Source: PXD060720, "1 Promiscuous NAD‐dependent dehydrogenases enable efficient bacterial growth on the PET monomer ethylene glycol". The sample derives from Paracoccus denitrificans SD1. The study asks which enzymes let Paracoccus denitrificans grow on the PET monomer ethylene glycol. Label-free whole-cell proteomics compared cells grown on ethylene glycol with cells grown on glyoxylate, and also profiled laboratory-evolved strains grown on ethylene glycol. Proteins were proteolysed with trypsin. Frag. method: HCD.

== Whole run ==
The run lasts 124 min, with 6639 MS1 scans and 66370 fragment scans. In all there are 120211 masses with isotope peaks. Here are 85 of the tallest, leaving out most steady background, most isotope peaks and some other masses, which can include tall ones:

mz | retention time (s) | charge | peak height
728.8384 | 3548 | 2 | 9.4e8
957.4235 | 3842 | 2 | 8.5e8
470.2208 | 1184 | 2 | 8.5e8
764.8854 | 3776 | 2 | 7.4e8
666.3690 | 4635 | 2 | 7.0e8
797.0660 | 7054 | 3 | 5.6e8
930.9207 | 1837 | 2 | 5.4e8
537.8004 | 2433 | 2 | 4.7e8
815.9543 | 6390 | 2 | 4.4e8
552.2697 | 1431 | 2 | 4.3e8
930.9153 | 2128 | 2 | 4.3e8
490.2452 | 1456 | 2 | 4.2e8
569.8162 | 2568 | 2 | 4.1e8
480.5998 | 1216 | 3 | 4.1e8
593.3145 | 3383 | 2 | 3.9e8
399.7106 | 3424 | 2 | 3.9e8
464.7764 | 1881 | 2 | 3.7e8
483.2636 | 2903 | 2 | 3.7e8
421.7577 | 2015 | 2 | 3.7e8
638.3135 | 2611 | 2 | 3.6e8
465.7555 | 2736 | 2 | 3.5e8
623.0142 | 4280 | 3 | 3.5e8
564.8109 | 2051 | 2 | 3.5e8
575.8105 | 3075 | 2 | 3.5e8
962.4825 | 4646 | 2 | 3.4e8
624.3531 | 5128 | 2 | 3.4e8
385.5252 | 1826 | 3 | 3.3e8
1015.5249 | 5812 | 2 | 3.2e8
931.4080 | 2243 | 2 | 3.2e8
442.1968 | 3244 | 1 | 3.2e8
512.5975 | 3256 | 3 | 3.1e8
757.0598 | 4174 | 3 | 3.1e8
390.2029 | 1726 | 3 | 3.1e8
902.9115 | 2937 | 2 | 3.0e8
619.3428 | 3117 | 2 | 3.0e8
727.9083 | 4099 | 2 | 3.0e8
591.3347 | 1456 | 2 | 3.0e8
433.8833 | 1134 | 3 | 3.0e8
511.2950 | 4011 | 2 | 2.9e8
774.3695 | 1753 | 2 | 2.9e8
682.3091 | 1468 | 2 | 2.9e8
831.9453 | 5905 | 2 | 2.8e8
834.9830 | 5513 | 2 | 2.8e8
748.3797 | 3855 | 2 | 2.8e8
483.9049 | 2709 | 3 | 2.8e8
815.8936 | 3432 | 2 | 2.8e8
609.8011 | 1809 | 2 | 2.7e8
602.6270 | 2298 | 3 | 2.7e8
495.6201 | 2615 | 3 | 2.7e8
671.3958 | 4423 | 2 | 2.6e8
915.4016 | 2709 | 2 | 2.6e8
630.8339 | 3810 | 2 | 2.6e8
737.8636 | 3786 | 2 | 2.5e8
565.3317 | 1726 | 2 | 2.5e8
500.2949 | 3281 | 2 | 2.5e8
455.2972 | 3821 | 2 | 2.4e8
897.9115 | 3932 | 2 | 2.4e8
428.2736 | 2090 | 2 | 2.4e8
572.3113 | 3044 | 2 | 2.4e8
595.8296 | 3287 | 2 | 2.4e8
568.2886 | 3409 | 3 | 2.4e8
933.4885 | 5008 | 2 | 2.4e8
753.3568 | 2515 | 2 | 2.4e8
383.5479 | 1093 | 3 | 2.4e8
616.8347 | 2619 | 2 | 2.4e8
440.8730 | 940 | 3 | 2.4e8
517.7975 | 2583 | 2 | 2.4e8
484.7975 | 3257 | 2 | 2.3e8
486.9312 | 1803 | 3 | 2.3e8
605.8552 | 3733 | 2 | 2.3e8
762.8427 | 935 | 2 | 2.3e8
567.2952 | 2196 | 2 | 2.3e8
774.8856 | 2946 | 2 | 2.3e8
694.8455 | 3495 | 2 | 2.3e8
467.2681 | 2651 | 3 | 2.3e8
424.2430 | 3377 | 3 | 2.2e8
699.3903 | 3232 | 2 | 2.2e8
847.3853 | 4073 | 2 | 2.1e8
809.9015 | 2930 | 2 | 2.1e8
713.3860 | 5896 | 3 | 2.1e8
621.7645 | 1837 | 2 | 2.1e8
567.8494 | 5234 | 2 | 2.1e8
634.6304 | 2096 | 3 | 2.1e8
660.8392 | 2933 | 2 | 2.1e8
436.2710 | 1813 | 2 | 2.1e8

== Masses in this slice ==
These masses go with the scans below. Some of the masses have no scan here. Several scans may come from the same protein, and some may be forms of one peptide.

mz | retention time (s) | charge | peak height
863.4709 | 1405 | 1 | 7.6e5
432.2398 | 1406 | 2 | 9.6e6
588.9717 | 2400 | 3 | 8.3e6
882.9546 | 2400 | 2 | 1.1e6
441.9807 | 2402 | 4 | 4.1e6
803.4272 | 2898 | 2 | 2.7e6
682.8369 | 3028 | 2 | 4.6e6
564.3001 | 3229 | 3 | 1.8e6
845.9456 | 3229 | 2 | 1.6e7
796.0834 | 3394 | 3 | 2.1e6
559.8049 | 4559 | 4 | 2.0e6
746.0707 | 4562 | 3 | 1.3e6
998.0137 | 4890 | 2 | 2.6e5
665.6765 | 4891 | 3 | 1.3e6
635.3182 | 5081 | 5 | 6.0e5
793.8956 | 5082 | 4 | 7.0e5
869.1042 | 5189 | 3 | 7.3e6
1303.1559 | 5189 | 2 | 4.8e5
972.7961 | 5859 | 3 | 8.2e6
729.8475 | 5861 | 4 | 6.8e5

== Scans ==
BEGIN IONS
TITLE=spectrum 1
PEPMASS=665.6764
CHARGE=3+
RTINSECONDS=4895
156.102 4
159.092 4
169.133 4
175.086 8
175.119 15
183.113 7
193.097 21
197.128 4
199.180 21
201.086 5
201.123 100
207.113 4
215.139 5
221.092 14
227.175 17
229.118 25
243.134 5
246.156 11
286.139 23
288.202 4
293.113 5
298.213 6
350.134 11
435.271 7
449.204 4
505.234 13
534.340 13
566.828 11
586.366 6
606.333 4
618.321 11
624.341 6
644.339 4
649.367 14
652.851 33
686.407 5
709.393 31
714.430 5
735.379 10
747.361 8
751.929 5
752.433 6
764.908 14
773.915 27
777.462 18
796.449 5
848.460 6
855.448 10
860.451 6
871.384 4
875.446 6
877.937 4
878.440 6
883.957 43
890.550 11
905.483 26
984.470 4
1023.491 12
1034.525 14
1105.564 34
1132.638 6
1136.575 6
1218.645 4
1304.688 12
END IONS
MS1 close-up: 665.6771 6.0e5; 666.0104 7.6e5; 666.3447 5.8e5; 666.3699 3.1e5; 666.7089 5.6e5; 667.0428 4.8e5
Fragment assignments: {"y(1) +R": 175.119, "y(2) +I": 288.202, "y(3) +F": 435.271, "y(4) +V": 534.340, "y(5) +D": 649.367, "y(6) +K": 777.462, "y(7) +L": 890.550, "y(9) +NQ": 1132.638, "y(9)^2": 566.828, "y(10)^2 +D": 624.341, "y(11) +G": 1304.688, "y(11)^2": 652.851, "y(12)^2 +L": 709.393, "y(13)^2 +E": 773.915, "y(14)^2 +Y": 855.448, "y(15)^2 +G": 883.957, "b(2) +DL": 229.118, "b(3) +G": 286.139, "b(4) +Y": 449.204, "y(11)-17^2": 644.339, "y(13)-18^2": 764.908, "y(15)-17^2": 875.446, "a(2)": 201.123, "int. GY-28": 193.097, "int. EL-28": 215.139, "int. GY": 221.092, "int. EL": 243.134, "int. YE": 293.113, "int. GYE": 350.134}
Sequence: DLGYELGDNQLKDVFIR
Est. probability: 99%

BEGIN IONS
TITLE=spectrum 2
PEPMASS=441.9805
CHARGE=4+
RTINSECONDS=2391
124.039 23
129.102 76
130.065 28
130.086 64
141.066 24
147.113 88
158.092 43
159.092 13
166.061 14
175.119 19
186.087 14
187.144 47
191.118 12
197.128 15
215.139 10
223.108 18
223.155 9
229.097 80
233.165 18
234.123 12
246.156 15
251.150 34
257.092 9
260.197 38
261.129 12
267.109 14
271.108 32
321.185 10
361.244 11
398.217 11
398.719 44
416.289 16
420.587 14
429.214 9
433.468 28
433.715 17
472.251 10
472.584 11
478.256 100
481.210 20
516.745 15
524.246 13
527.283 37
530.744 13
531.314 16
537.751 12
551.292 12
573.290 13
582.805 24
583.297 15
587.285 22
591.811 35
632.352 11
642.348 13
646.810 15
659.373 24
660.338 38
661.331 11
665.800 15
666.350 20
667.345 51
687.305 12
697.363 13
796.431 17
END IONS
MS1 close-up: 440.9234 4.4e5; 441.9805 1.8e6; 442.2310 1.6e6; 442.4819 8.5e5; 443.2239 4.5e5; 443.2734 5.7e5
Fragment assignments: {"y(1) +K": 147.113, "y(2) +L": 260.197, "y(4) +GV": 416.289, "y(5) +D": 531.314, "y(6) +Q": 659.373, "y(7) +H": 796.431, "y(7)^2": 398.719, "y(10)^2 +SGI": 527.283, "y(11)^2 +E": 591.811, "y(12)^2 +H": 660.338, "y(13)^3 +L": 478.256, "b(2) +NA": 186.087, "b(5) +FLH": 583.297, "y(1)-18": 129.102, "y(1)-17": 130.086, "y(6)-17": 642.348, "y(6)-18^2": 321.185, "y(11)-18^2": 582.805, "b(4)-17": 429.214, "a(2)": 158.092, "int. LH-28": 223.155, "int. LH": 251.150, "int. HE": 267.109, "int. FLH": 398.217}
Sequence: NAFLHESGIHQDGVLK
Est. probability: 99%

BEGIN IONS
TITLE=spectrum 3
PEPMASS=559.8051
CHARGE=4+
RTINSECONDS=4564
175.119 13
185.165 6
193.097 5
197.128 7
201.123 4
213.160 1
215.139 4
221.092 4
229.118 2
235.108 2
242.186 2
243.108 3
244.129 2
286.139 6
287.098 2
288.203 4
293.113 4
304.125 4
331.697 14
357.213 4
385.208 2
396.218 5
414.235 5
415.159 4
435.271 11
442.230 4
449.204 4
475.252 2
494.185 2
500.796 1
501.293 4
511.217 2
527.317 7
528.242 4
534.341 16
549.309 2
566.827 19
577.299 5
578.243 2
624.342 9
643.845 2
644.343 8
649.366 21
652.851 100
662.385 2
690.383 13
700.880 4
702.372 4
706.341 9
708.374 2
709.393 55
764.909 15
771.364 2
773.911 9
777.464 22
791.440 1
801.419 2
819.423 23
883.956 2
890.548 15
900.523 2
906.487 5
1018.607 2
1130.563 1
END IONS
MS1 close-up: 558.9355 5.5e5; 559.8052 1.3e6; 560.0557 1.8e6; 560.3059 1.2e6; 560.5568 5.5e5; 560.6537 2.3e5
Against scan 1, this peptide measures about 241.18 Da heavier. Recurring here: that scan's y(6), y(7), y(9)^2, y(10)^2, y(11)^2, y(12)^2, y(13)^2 and y(15)^2. Shifted by that mass: scan 1's b(3) to 527.317 (b(5) here), b(4) to 690.383 (b(6) here).
Fragment assignments: {"y(1) +R": 175.119, "y(2) +I": 288.203, "y(3) +F": 435.271, "y(4) +V": 534.341, "y(5) +D": 649.366, "y(6) +K": 777.464, "y(7) +L": 890.548, "y(8) +Q": 1018.607, "y(9)^2 +N": 566.827, "y(10)^2 +D": 624.342, "y(11)^2 +G": 652.851, "y(12)^2 +L": 709.393, "y(13)^2 +E": 773.911, "y(15)^2 +GY": 883.956, "y(18)^3 +KDL": 708.374, "b(2) +LK": 242.186, "b(3) +D": 357.213, "b(5) +LG": 527.317, "b(6) +Y": 690.383, "b(7) +E": 819.423, "y(8)-18^2": 500.796, "y(8)-17^2": 501.293, "y(11)-18^2": 643.845, "y(11)-17^2": 644.343, "y(12)-17^2": 700.880, "y(13)-18^2": 764.909, "b(7)-18": 801.419, "a(6)": 662.385, "int. GY-28": 193.097, "int. DL-28": 201.123, "int. GY": 221.092, "int. DL": 229.118, "int. NQ": 243.108, "int. KD": 244.129, "int. DLG": 286.139, "int. GDN": 287.098, "int. YE": 293.113, "int. KDLG": 414.235, "int. GDNQ": 415.159, "int. DLGY": 449.204, "int. DVFI": 475.252}
Sequence: LKDLGYELGDNQLKDVFIR
Est. probability: 99%

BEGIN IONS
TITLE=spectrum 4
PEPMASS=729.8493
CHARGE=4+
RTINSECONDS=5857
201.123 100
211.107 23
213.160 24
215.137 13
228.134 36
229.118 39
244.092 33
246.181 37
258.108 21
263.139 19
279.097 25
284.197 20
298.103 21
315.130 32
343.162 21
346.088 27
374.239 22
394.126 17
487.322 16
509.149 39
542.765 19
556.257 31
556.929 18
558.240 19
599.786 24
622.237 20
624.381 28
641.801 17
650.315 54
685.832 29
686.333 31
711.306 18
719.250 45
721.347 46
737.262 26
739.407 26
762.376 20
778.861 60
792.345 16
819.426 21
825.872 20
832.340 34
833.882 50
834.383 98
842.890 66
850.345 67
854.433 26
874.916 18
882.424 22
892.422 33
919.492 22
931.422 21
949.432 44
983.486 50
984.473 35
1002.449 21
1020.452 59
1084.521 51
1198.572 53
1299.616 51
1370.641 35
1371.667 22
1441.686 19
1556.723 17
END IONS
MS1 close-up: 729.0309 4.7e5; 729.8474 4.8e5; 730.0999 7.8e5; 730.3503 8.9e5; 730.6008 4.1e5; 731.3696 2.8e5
Fragment assignments: {"y(2) +VK": 246.181, "y(3) +Q": 374.239, "y(4) +L": 487.322, "y(5) +H": 624.381, "y(6) +D": 739.407, "y(7) +D": 854.433, "y(8) +E": 983.486, "y(9) +T": 1084.521, "y(9)^2": 542.765, "y(10) +N": 1198.572, "y(10)^2": 599.786, "y(11) +T": 1299.616, "y(11)^2": 650.315, "y(12) +A": 1370.641, "y(12)^2": 685.832, "y(13) +A": 1441.686, "y(13)^2": 721.347, "y(14) +D": 1556.723, "y(14)^2": 778.861, "y(15)^2 +Q": 842.890, "y(16)^2 +V": 892.422, "y(18)^2 +AL": 984.473, "b(2) +EV": 229.118, "b(5) +YDD": 622.237, "b(6) +D": 737.262, "b(7) +L": 850.345, "b(9) +VA": 1020.452, "y(11)-17^2": 641.801, "y(15)-18^2": 833.882, "y(15)-17^2": 834.383, "b(2)-18": 211.107, "b(6)-18": 719.250, "b(7)-18": 832.340, "b(9)-18": 1002.449, "a(2)": 201.123, "int. LV": 213.160, "int. VQ": 228.134, "int. QD": 244.092, "int. DAA": 258.108, "int. VY": 263.139, "int. YD": 279.097, "int. LVA": 284.197, "int. QDA": 315.130, "int. VQD": 343.162, "int. DDD": 346.088, "int. YDD": 394.126, "int. YDDD": 509.149, "y(12)^2 isotope": 686.333}
Sequence: EVYDDDLVALVQDAATNTEDDHLQVK
Est. probability: 99%

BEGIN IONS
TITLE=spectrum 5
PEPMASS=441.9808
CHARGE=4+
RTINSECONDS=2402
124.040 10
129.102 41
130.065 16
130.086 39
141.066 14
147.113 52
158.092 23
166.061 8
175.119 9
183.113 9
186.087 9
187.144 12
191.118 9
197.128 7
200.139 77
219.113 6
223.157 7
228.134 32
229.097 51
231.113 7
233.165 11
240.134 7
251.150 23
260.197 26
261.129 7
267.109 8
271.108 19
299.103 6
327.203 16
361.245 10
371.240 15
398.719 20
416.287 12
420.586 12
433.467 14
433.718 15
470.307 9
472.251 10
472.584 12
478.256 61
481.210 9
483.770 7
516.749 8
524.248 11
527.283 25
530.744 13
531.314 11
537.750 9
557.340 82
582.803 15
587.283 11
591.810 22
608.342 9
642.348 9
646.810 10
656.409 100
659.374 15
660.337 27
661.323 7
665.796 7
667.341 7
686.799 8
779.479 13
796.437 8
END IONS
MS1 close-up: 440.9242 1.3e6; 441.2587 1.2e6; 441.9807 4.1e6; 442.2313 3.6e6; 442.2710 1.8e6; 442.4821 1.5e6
Same precursor as scan 2 and at about the same time. Shared peaks include that scan's y(5), y(6), y(7), y(7)^2, y(10)^2, y(11)^2, y(12)^2 and y(13)^3.
Fragment assignments: {"y(1) +K": 147.113, "y(2) +L": 260.197, "y(4) +GV": 416.287, "y(5) +D": 531.314, "y(6) +Q": 659.374, "y(7) +H": 796.437, "y(7)^2": 398.719, "y(9)^2 +GI": 483.770, "y(10)^2 +S": 527.283, "y(11)^2 +E": 591.810, "y(12)^2 +H": 660.337, "y(13)^3 +L": 478.256, "b(2) +NA": 186.087, "y(1)-18": 129.102, "y(1)-17": 130.086, "y(6)-17": 642.348, "y(11)-18^2": 582.803, "a(2)": 158.092}
Sequence: NAFLHESGIHQDGVLK
Est. probability: 99%
Apparently also in the isolation window: NLVSVPVR/2 at m/z 442.27, with y(1) 175.119, b(2) 228.134, b(3) 327.203, y(3) 371.240, y(4) 470.307, y(5) 557.340, y(6) 656.409

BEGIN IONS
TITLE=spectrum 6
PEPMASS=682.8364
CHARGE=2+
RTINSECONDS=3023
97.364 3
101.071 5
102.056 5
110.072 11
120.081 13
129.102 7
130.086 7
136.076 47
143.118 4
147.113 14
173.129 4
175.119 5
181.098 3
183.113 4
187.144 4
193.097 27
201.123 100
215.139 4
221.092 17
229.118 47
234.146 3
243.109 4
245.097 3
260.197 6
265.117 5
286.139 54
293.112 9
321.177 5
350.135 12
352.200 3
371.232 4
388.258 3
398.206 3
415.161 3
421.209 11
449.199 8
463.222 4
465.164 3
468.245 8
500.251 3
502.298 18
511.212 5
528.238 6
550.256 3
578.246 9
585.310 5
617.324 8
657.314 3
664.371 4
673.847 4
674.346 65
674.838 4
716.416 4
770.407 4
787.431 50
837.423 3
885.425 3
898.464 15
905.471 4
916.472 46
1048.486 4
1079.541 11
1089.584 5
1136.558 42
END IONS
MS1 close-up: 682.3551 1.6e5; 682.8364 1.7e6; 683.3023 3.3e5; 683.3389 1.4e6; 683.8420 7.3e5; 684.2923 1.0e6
Compared with scan 1, this peptide measures about 630.35 Da lighter. The peaks in common include that scan's b(2), b(3) and b(4). Moved by the same mass: scan 1's y(6) to 147.113 (y(1) here), y(7) to 260.197 (y(2) here), y(9) to 502.298 (y(4) here), y(11) to 674.346 (y(6) here).
Fragment assignments: {"y(1) +K": 147.113, "y(2) +L": 260.197, "y(3) +Q": 388.258, "y(4) +N": 502.298, "y(5) +D": 617.324, "y(6) +G": 674.346, "y(7) +L": 787.431, "y(8) +E": 916.472, "y(9) +Y": 1079.541, "y(10) +G": 1136.558, "b(2) +DL": 229.118, "b(3) +G": 286.139, "b(4) +Y": 449.199, "b(5) +E": 578.246, "y(1)-18": 129.102, "y(1)-17": 130.086, "y(3)-17": 371.232, "y(6)-17": 657.314, "y(7)-17": 770.407, "y(8)-18": 898.464, "a(2)": 201.123, "a(4)": 421.209, "int. GY-28": 193.097, "int. GY": 221.092, "int. NQ": 243.109, "int. YE-28": 265.117, "int. YE": 293.112, "int. GYE": 350.135, "int. LGYE": 463.222, "imm(Q)": 101.071, "imm(E)": 102.056, "imm(Y)": 136.076}
Sequence: DLGYELGDNQLK
Est. probability: 99%

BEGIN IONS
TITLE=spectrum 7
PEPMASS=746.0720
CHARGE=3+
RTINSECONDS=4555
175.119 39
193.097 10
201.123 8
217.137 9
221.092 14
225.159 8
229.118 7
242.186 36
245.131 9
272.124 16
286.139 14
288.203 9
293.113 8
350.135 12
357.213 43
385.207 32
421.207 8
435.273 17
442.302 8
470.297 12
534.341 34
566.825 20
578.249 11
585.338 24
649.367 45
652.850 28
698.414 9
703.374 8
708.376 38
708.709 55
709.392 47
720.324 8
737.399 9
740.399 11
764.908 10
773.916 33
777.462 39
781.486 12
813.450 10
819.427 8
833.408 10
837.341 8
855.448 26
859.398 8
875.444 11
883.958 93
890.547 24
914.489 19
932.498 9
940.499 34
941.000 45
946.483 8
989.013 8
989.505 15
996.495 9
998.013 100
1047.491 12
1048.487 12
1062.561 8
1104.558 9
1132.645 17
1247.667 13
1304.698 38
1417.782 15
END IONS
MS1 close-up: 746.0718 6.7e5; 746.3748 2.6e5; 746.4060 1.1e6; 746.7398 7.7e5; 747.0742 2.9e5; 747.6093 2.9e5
The same neutral mass as scan 3, at another charge and at about the same time. Recurring here: scan 3's y(6), y(7), y(9)^2, y(11)^2, y(12)^2, y(13)^2, y(15)^2 and y(18)^3.
Fragment assignments: {"y(1) +R": 175.119, "y(2) +I": 288.203, "y(3) +F": 435.273, "y(4) +V": 534.341, "y(5) +D": 649.367, "y(6) +K": 777.462, "y(7) +L": 890.547, "y(9) +NQ": 1132.645, "y(9)^2": 566.825, "y(10) +D": 1247.667, "y(11) +G": 1304.698, "y(11)^2": 652.850, "y(12) +L": 1417.782, "y(12)^2": 709.392, "y(13)^2 +E": 773.916, "y(14)^2 +Y": 855.448, "y(15)^2 +G": 883.958, "y(16)^2 +L": 940.499, "y(17)^2 +D": 998.013, "y(18)^3 +K": 708.376, "b(2) +LK": 242.186, "b(3) +D": 357.213, "b(4) +L": 470.297, "b(7) +GYE": 819.427, "b(10) +LGD": 1104.558, "y(13)-18^2": 764.908, "y(15)-17^2": 875.444, "y(17)-18^2": 989.013, "y(17)-17^2": 989.505, "b(2)-17": 225.159, "a(4)": 442.302, "precursor-17^3": 740.399, "int. GY-28": 193.097, "int. DL-28": 201.123, "int. GY": 221.092, "int. DL": 229.118, "int. DLG": 286.139, "int. YE": 293.113, "int. GYE": 350.135, "y(18)^3 isotope": 708.709, "y(16)^2 isotope": 941.000}
Sequence: LKDLGYELGDNQLKDVFIR
Est. probability: 99%

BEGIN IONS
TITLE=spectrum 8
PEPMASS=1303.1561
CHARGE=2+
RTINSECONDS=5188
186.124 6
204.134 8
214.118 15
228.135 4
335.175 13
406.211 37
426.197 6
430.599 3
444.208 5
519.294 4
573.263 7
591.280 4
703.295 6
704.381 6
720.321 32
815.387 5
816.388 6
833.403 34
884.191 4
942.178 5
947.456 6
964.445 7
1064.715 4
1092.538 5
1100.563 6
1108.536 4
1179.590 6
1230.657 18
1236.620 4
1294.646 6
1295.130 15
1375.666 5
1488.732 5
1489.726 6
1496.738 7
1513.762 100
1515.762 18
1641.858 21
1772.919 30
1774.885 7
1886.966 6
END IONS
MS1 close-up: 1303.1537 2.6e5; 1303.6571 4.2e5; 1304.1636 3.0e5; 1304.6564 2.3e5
Fragment assignments: {"y(2) +GK": 204.134, "y(3) +M": 335.175, "y(4) +A": 406.211, "y(5) +I": 519.294, "y(7) +AN": 704.381, "y(9) +NE": 947.456, "y(12) +IGL": 1230.657, "y(15) +PAD": 1513.762, "y(16) +K": 1641.858, "b(2) +NV": 214.118, "b(4) +ET": 444.208, "b(5) +F": 591.280, "b(6) +E": 720.321, "b(7) +I": 833.403, "b(8) +M": 964.445, "b(9) +K": 1092.538, "b(12) +PAD": 1375.666, "b(13) +I": 1488.732, "b(16) +GLN": 1772.919, "b(20)^2": 1100.563, "y(15)-17": 1496.738, "b(4)-18": 426.197, "b(5)-18": 573.263, "b(6)-17": 703.295, "b(7)-18": 815.387, "b(7)-17": 816.388, "a(2)": 186.124, "precursor-17^2": 1294.646, "int. LN": 228.135, "b(13) isotope": 1489.726}
Sequence: NVETFEIMKPADIGLNEANIAMGK
Est. probability: 99%

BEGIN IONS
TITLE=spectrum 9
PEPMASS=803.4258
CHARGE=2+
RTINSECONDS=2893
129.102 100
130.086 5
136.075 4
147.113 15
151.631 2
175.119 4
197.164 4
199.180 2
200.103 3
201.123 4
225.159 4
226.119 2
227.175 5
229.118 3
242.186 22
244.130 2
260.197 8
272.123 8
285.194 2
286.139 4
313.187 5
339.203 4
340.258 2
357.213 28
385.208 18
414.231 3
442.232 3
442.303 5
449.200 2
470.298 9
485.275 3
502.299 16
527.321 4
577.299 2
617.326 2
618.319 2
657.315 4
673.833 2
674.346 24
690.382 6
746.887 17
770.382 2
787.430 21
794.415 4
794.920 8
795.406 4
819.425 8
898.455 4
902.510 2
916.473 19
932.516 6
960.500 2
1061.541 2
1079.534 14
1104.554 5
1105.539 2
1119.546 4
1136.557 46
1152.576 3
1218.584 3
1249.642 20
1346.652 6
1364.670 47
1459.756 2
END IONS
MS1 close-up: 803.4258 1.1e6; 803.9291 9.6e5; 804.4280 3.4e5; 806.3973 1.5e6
Against scan 6, this peptide measures about 241.18 Da heavier. The peaks in common include scan 6's y(2), y(4), y(5), y(6), y(7), y(8), y(9) and y(10). Moved by the same mass: scan 6's b(2) to 470.298 (b(4) here), b(3) to 527.321 (b(5) here), b(4) to 690.382 (b(6) here), b(5) to 819.425 (b(7) here).
Fragment assignments: {"y(1) +K": 147.113, "y(2) +L": 260.197, "y(4) +NQ": 502.299, "y(5) +D": 617.326, "y(6) +G": 674.346, "y(7) +L": 787.430, "y(8) +E": 916.473, "y(9) +Y": 1079.534, "y(10) +G": 1136.557, "y(11) +L": 1249.642, "y(12) +D": 1364.670, "y(13)^2 +K": 746.887, "b(2) +LK": 242.186, "b(3) +D": 357.213, "b(4) +L": 470.298, "b(5) +G": 527.321, "b(6) +Y": 690.382, "b(7) +E": 819.425, "b(8) +L": 932.516, "b(10) +GD": 1104.554, "b(12) +NQ": 1346.652, "b(12)^2": 673.833, "y(1)-18": 129.102, "y(1)-17": 130.086, "y(4)-17": 485.275, "y(6)-17": 657.315, "y(8)-18": 898.455, "b(2)-17": 225.159, "b(3)-18": 339.203, "a(4)": 442.303, "precursor-18^2": 794.415, "precursor-17^2": 794.920, "int. DL-28": 201.123, "int. DL": 229.118, "int. KD": 244.130, "int. DLG": 286.139, "int. DLGY": 449.200, "imm(Y)": 136.075}
Sequence: LKDLGYELGDNQLK
Est. probability: 99%

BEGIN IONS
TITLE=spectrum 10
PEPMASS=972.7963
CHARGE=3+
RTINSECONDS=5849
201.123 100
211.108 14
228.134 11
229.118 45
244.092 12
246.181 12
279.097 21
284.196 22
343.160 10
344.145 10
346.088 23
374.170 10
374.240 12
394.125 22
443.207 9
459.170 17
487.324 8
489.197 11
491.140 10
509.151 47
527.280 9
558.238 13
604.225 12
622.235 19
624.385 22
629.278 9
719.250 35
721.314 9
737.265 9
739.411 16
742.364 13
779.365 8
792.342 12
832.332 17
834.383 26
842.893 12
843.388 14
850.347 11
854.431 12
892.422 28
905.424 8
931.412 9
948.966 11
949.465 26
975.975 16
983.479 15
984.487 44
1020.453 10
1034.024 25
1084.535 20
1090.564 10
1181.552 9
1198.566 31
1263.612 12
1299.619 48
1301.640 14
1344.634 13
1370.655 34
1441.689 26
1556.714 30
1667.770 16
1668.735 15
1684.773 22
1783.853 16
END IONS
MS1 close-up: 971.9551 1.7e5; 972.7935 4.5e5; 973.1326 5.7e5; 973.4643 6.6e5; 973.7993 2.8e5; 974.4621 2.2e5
Same neutral mass as scan 4, at another charge and at about the same time. Recurring here: that scan's y(10), y(11), y(12), y(13), y(14), y(15)^2, y(16)^2 and y(18)^2.
Fragment assignments: {"y(2) +VK": 246.181, "y(3) +Q": 374.240, "y(4) +L": 487.324, "y(5) +H": 624.385, "y(6) +D": 739.411, "y(7) +D": 854.431, "y(8) +E": 983.479, "y(9) +T": 1084.535, "y(10) +N": 1198.566, "y(11) +T": 1299.619, "y(12) +A": 1370.655, "y(13) +A": 1441.689, "y(14) +D": 1556.714, "y(15) +Q": 1684.773, "y(15)^2": 842.893, "y(16) +V": 1783.853, "y(16)^2": 892.422, "y(17)^2 +L": 948.966, "y(18)^2 +A": 984.487, "y(19)^2 +V": 1034.024, "y(20)^2 +L": 1090.564, "y(24)^2": 1344.634, "b(2) +EV": 229.118, "b(5) +YDD": 622.235, "b(6) +D": 737.265, "b(7) +L": 850.347, "b(9) +VA": 1020.453, "y(10)-17": 1181.552, "y(15)-17^2": 834.383, "y(18)-17^2": 975.975, "b(2)-18": 211.108, "b(3)-18": 374.170, "b(4)-18": 489.197, "b(5)-18": 604.225, "b(6)-18": 719.250, "b(7)-18": 832.332, "b(8)-18": 931.412, "a(2)": 201.123, "int. VQ": 228.134, "int. QD": 244.092, "int. YD": 279.097, "int. LVA": 284.196, "int. VQD": 343.160, "int. DDL": 344.145, "int. DDD": 346.088, "int. YDD": 394.125, "int. DDDL": 459.170, "int. YDDD": 509.151, "y(15)^2 isotope": 843.388}
Sequence: EVYDDDLVALVQDAATNTEDDHLQVK
Est. probability: 99%

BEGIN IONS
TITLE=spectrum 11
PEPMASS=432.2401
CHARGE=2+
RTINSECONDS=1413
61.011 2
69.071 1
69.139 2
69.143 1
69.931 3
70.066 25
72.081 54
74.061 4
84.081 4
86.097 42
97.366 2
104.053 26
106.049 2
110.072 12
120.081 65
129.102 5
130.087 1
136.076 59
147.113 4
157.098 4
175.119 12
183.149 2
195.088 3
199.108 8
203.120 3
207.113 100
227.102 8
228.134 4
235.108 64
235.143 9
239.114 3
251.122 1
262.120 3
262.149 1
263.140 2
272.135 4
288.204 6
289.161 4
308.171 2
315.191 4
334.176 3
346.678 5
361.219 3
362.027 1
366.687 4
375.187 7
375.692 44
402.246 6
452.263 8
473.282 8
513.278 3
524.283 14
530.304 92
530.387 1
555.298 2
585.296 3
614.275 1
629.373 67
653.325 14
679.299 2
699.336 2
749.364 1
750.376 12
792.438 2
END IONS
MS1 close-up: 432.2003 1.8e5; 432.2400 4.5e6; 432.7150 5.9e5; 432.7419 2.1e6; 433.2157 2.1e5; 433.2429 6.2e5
Fragment assignments: {"y(1) +R": 175.119, "y(2) +N": 289.161, "y(3) +L": 402.246, "y(4) +A": 473.282, "y(5) +G": 530.304, "y(6) +V": 629.373, "y(6)^2": 315.191, "y(7) +Y": 792.438, "b(2) +AY": 235.108, "b(3) +V": 334.176, "y(2)-17": 272.135, "y(5)-17": 513.278, "a(2)": 207.113, "int. VG-28": 129.102, "int. VG": 157.098, "int. LN": 228.134, "int. YV-28": 235.143, "int. YV": 263.140, "imm(V)": 72.081, "imm(L/I)": 86.097, "imm(Y)": 136.076}
Sequence: AYVGALNR
Est. probability: 99%

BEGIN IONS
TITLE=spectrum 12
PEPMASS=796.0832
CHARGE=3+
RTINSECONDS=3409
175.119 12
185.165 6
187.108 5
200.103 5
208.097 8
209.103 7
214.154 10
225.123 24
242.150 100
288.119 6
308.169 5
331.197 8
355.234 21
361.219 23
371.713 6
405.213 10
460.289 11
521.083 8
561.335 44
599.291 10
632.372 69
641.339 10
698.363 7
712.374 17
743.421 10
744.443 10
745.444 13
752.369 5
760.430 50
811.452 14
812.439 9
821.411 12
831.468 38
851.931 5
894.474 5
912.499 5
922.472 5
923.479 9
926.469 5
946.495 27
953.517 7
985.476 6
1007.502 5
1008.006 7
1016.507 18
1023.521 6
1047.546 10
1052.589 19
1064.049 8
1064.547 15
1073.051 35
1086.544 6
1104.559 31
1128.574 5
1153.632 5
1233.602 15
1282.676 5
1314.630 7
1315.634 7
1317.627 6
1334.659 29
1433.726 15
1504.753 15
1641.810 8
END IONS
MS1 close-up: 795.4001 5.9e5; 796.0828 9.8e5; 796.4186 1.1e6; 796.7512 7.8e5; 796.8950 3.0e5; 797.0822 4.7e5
Fragment assignments: {"y(1) +R": 175.119, "y(3) +SV": 361.219, "y(4) +V": 460.289, "y(5) +T": 561.335, "y(6) +A": 632.372, "y(7) +Q": 760.430, "y(8) +A": 831.468, "y(9) +D": 946.495, "y(10) +T": 1047.546, "y(11) +G": 1104.559, "y(12) +E": 1233.602, "y(13) +T": 1334.659, "y(14) +V": 1433.726, "y(15) +A": 1504.753, "y(16) +H": 1641.810, "y(16)^2": 821.411, "y(19)^2 +YQV": 1016.507, "y(20)^2 +L": 1073.051, "b(2) +LQ": 242.150, "b(3) +L": 355.234, "b(8)": 953.517, "b(9) +V": 1052.589, "b(10) +T": 1153.632, "b(11) +E": 1282.676, "y(7)-18^2": 371.713, "y(11)-18": 1086.544, "y(13)-17": 1317.627, "y(18)-17^2": 926.469, "y(19)-18^2": 1007.502, "y(19)-17^2": 1008.006, "y(20)-18^2": 1064.049, "y(20)-17^2": 1064.547, "y(21)-17^2": 1128.574, "b(2)-17": 225.123, "a(2)": 214.154, "int. VS": 187.108, "int. AQ": 200.103, "int. HA": 209.103, "int. TEG": 288.119, "int. VHA": 308.169, "int. QLY": 405.213}
Sequence: LQLYQVHAVTEGTDAQATVSVR
Est. probability: 99%

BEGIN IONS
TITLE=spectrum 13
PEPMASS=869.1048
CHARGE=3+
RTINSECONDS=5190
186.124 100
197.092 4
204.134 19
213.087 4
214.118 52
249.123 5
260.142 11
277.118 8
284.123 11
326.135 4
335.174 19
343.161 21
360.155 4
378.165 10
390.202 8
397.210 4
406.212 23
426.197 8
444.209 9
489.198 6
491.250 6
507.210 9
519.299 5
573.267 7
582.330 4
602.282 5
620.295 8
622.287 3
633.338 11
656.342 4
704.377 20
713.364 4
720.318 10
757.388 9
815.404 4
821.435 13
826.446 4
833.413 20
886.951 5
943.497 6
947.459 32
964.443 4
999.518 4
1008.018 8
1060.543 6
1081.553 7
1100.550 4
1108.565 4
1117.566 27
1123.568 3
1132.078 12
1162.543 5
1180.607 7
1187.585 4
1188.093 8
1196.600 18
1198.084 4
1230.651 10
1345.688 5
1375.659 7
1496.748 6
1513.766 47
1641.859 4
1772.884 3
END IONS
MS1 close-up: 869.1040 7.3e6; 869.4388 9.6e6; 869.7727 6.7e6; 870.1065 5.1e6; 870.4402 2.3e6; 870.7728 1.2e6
The same neutral mass as scan 8, in a different charge state and at about the same time. The peaks in common include that scan's y(3), y(4), y(5), y(7), y(9), y(12), y(15) and y(16).
Fragment assignments: {"y(2) +GK": 204.134, "y(3) +M": 335.174, "y(4) +A": 406.212, "y(5) +I": 519.299, "y(6) +N": 633.338, "y(7) +A": 704.377, "y(9) +NE": 947.459, "y(10) +L": 1060.543, "y(11) +G": 1117.566, "y(12) +I": 1230.651, "y(13) +D": 1345.688, "y(15) +PA": 1513.766, "y(15)^2": 757.388, "y(16) +K": 1641.859, "y(16)^2": 821.435, "y(18)^2 +IM": 943.497, "y(19)^2 +E": 1008.018, "y(20)^2 +F": 1081.553, "y(21)^2 +T": 1132.078, "y(22)^2 +E": 1196.600, "b(2) +NV": 214.118, "b(3) +E": 343.161, "b(4) +T": 444.209, "b(6) +FE": 720.318, "b(8) +IM": 964.443, "b(12)": 1375.659, "b(16)": 1772.884, "b(16)^2": 886.951, "b(20)^2": 1100.550, "y(15)-17": 1496.748, "y(21)-17^2": 1123.568, "y(22)-18^2": 1187.585, "y(22)-17^2": 1188.093, "b(2)-17": 197.092, "b(3)-17": 326.135, "b(4)-18": 426.197, "b(5)-18": 573.267, "a(2)": 186.124, "int. TF": 249.123, "int. MK": 260.142, "int. FE": 277.118, "int. PAD": 284.123, "int. ETF-18": 360.155, "int. ETF": 378.165, "int. FEI": 390.202, "int. PADI": 397.210, "int. TFEI": 491.250, "int. ETFE": 507.210}
Sequence: NVETFEIMKPADIGLNEANIAMGK
Est. probability: 99%

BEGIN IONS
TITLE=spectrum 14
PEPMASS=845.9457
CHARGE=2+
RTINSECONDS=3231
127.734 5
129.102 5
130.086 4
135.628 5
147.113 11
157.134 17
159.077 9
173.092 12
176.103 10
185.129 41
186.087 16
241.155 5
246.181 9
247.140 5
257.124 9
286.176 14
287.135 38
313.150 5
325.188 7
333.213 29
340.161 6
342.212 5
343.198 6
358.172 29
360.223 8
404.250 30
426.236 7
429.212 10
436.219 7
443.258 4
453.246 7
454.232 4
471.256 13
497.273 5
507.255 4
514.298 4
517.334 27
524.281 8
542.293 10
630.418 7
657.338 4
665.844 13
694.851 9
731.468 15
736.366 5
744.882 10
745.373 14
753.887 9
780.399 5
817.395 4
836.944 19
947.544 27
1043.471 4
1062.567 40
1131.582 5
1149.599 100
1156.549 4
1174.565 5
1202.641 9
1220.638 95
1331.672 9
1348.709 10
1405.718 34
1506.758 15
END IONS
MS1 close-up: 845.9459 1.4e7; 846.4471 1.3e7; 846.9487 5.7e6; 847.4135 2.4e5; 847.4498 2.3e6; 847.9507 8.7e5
Fragment assignments: {"y(1) +K": 147.113, "y(2) +V": 246.181, "y(3) +S": 333.213, "y(4) +A": 404.250, "y(5) +L": 517.334, "y(6) +I": 630.418, "y(7) +T": 731.468, "y(9) +TD": 947.544, "y(10) +D": 1062.567, "y(11) +S": 1149.599, "y(12) +A": 1220.638, "y(14) +GQ": 1405.718, "y(15) +T": 1506.758, "y(15)^2": 753.887, "b(2) +IA": 185.129, "b(3) +T": 286.176, "b(4) +G": 343.198, "b(5) +Q": 471.256, "b(6) +A": 542.293, "b(12)": 1174.565, "y(1)-18": 129.102, "y(1)-17": 130.086, "y(11)-18": 1131.582, "y(13)-17": 1331.672, "y(13)-18^2": 665.844, "y(14)-17^2": 694.851, "y(15)-18^2": 744.882, "y(15)-17^2": 745.373, "y(16)-18^2": 780.399, "b(4)-18": 325.188, "b(5)-18": 453.246, "b(5)-17": 454.232, "b(6)-18": 524.281, "b(11)-18": 1043.471, "b(12)-18": 1156.549, "a(2)": 157.134, "a(5)": 443.258, "a(6)": 514.298, "precursor-18^2": 836.944, "int. TG": 159.077, "int. AT": 173.092, "int. GQ": 186.087, "int. GQA": 257.124, "int. TGQ": 287.135, "int. ATGQ": 358.172}
Sequence: IATGQASDTDTILASVK
Est. probability: 99%

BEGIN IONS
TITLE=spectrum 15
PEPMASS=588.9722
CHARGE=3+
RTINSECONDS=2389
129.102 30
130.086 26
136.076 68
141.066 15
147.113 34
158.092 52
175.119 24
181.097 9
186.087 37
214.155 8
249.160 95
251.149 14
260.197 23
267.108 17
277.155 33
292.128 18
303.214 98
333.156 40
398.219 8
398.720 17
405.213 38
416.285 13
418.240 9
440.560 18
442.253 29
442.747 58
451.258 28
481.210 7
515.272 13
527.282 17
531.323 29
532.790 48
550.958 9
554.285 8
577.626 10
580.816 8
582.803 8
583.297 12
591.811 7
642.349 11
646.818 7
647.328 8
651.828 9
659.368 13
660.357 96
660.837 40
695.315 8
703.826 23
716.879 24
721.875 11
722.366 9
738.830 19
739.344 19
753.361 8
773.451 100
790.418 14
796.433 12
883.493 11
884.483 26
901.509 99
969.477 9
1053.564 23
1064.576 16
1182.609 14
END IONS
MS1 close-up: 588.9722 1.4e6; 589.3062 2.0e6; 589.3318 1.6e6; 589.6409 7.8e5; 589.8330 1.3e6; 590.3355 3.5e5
The same neutral mass as scan 5, at another charge and at about the same time. Recurring here: that scan's y(2), y(4), y(5), y(6), y(7), y(7)^2, y(10)^2 and y(11)^2.
Fragment assignments: {"y(1) +K": 147.113, "y(2) +L": 260.197, "y(4) +GV": 416.285, "y(5) +D": 531.323, "y(6) +Q": 659.368, "y(7) +H": 796.433, "y(7)^2": 398.720, "y(10) +SGI": 1053.564, "y(10)^2": 527.282, "y(11) +E": 1182.609, "y(11)^2": 591.811, "y(13)^2 +LH": 716.879, "y(14)^2 +F": 790.418, "y(15)^3 +A": 550.958, "b(2) +NA": 186.087, "b(3) +F": 333.156, "b(5) +LH": 583.297, "b(9)": 969.477, "b(13)^2": 703.826, "b(14)^2 +V": 753.361, "y(1)-18": 129.102, "y(1)-17": 130.086, "y(6)-17": 642.349, "y(11)-18^2": 582.803, "y(12)-17^2": 651.828, "b(6)-17": 695.315, "a(2)": 158.092, "int. FLH": 398.219}
Sequence: NAFLHESGIHQDGVLK
Est. probability: 99%

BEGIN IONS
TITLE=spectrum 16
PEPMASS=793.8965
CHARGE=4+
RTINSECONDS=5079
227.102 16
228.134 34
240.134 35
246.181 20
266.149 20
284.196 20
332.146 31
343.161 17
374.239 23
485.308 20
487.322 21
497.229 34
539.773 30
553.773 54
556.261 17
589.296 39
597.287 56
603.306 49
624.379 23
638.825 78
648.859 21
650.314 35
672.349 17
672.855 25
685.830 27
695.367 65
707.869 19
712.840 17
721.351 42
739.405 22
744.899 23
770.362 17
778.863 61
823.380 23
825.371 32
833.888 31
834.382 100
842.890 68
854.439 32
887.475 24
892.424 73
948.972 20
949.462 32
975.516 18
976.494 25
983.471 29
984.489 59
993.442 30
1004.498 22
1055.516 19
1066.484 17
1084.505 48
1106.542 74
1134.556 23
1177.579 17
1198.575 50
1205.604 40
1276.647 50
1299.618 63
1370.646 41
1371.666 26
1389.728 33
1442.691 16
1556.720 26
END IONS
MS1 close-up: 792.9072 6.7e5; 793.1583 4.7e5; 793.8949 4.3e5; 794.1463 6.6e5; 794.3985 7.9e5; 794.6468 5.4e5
Compared with scan 4, this peptide measures about 256.19 Da heavier. Shared peaks include scan 4's y(12), y(12)^2, y(13)^2, y(14), y(14)^2, y(15)^2, y(16)^2 and y(18)^2. Moved by the same mass: that scan's b(2) to 485.308 (b(4) here), b(6) to 993.442 (b(8) here), b(7) to 1106.542 (b(9) here), b(9) to 1276.647 (b(11) here).
Fragment assignments: {"y(2) +VK": 246.181, "y(3) +Q": 374.239, "y(4) +L": 487.322, "y(5) +H": 624.379, "y(6) +D": 739.405, "y(7) +D": 854.439, "y(8) +E": 983.471, "y(10) +NT": 1198.575, "y(11) +T": 1299.618, "y(11)^2": 650.314, "y(12) +A": 1370.646, "y(12)^2": 685.830, "y(13)^2 +A": 721.351, "y(14) +D": 1556.720, "y(14)^2": 778.863, "y(15)^2 +Q": 842.890, "y(16)^2 +V": 892.424, "y(17)^2 +L": 948.972, "y(18)^2 +A": 984.489, "b(4)": 485.308, "b(8)": 993.442, "b(8)^2": 497.229, "b(9) +L": 1106.542, "b(9)^2": 553.773, "b(10) +V": 1205.604, "b(10)^2": 603.306, "b(11) +A": 1276.647, "b(11)^2": 638.825, "b(12) +L": 1389.728, "b(12)^2": 695.367, "b(13)^2 +V": 744.899, "y(13)-17^2": 712.840, "y(14)-17^2": 770.362, "y(15)-18^2": 833.888, "y(15)-17^2": 834.382, "int. VQ": 228.134, "int. LVA": 284.196, "int. VQD": 343.161}
Sequence: KKEVYDDDLVALVQDAATNTEDDHLQVK
Est. probability: 99%

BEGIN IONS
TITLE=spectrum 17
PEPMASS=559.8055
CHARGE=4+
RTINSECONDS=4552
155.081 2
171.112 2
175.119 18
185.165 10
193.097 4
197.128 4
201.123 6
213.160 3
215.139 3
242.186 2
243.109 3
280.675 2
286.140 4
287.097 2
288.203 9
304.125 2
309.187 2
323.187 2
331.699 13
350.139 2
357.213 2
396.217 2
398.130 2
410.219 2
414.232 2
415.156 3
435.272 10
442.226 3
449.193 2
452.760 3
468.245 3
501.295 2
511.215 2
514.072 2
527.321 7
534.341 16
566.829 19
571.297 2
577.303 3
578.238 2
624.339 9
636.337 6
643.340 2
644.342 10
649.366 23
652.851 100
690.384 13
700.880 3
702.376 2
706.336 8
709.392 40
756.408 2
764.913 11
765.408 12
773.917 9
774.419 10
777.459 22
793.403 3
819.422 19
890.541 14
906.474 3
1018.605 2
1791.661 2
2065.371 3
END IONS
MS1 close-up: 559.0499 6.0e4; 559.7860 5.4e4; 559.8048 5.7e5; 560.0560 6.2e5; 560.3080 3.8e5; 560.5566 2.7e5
The same neutral mass as scan 7, at another charge and at about the same time. Shared peaks include that scan's y(4), y(5), y(6), y(7), y(9)^2, y(11)^2, y(12)^2 and y(13)^2.
Fragment assignments: {"y(1) +R": 175.119, "y(2) +I": 288.203, "y(3) +F": 435.272, "y(4) +V": 534.341, "y(5) +D": 649.366, "y(6) +K": 777.459, "y(7) +L": 890.541, "y(8) +Q": 1018.605, "y(9)^2 +N": 566.829, "y(10)^2 +D": 624.339, "y(11)^2 +G": 652.851, "y(12)^2 +L": 709.392, "y(13)^2 +E": 773.917, "b(2) +LK": 242.186, "b(3) +D": 357.213, "b(5) +LG": 527.321, "b(6) +Y": 690.384, "b(7) +E": 819.422, "b(7)^2": 410.219, "y(8)-17^2": 501.295, "y(11)-17^2": 644.342, "y(12)-17^2": 700.880, "y(13)-18^2": 764.913, "y(13)-17^2": 765.408, "int. LG": 171.112, "int. NQ": 243.109, "int. DLG": 286.140, "int. GDN": 287.097, "int. KDLG": 414.232, "int. GDNQ": 415.156, "y(13)^2 isotope": 774.419}
Sequence: LKDLGYELGDNQLKDVFIR
Est. probability: 99%

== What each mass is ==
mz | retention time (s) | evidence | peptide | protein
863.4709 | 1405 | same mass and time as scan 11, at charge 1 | AYVGALNR | leuA
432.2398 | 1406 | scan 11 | AYVGALNR | leuA
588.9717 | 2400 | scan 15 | NAFLHESGIHQDGVLK | leuA
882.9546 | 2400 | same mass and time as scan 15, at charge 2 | NAFLHESGIHQDGVLK | leuA
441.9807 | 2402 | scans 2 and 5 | NAFLHESGIHQDGVLK | leuA
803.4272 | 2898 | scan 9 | LKDLGYELGDNQLK | leuA
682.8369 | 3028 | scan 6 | DLGYELGDNQLK | leuA
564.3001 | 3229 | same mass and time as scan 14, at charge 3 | IATGQASDTDTILASVK | leuA
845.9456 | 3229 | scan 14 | IATGQASDTDTILASVK | leuA
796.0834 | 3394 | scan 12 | LQLYQVHAVTEGTDAQATVSVR | leuA
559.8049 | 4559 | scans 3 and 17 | LKDLGYELGDNQLKDVFIR | leuA
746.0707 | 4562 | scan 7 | LKDLGYELGDNQLKDVFIR | leuA
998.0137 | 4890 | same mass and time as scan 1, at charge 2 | DLGYELGDNQLKDVFIR | leuA
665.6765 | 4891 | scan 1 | DLGYELGDNQLKDVFIR | leuA
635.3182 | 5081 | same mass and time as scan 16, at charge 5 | KKEVYDDDLVALVQDAATNTEDDHLQVK | leuA
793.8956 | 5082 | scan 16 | KKEVYDDDLVALVQDAATNTEDDHLQVK | leuA
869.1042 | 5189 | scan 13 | NVETFEIMKPADIGLNEANIAMGK | leuA
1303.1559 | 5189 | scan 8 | NVETFEIMKPADIGLNEANIAMGK | leuA
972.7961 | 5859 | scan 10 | EVYDDDLVALVQDAATNTEDDHLQVK | leuA
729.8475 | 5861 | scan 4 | EVYDDDLVALVQDAATNTEDDHLQVK | leuA

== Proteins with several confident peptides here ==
- Scans 1, 2, 3, 4, 5, 6, 7, 8, 9, 10, 11, 12, 13, 14, 15, 16 and 17: 11 peptides of 2-isopropylmalate synthase (leuA, A1B9A2). These scans cover residues 292-331, 342-360, 368-395, 446-467 and 474-498 of its 520 residues.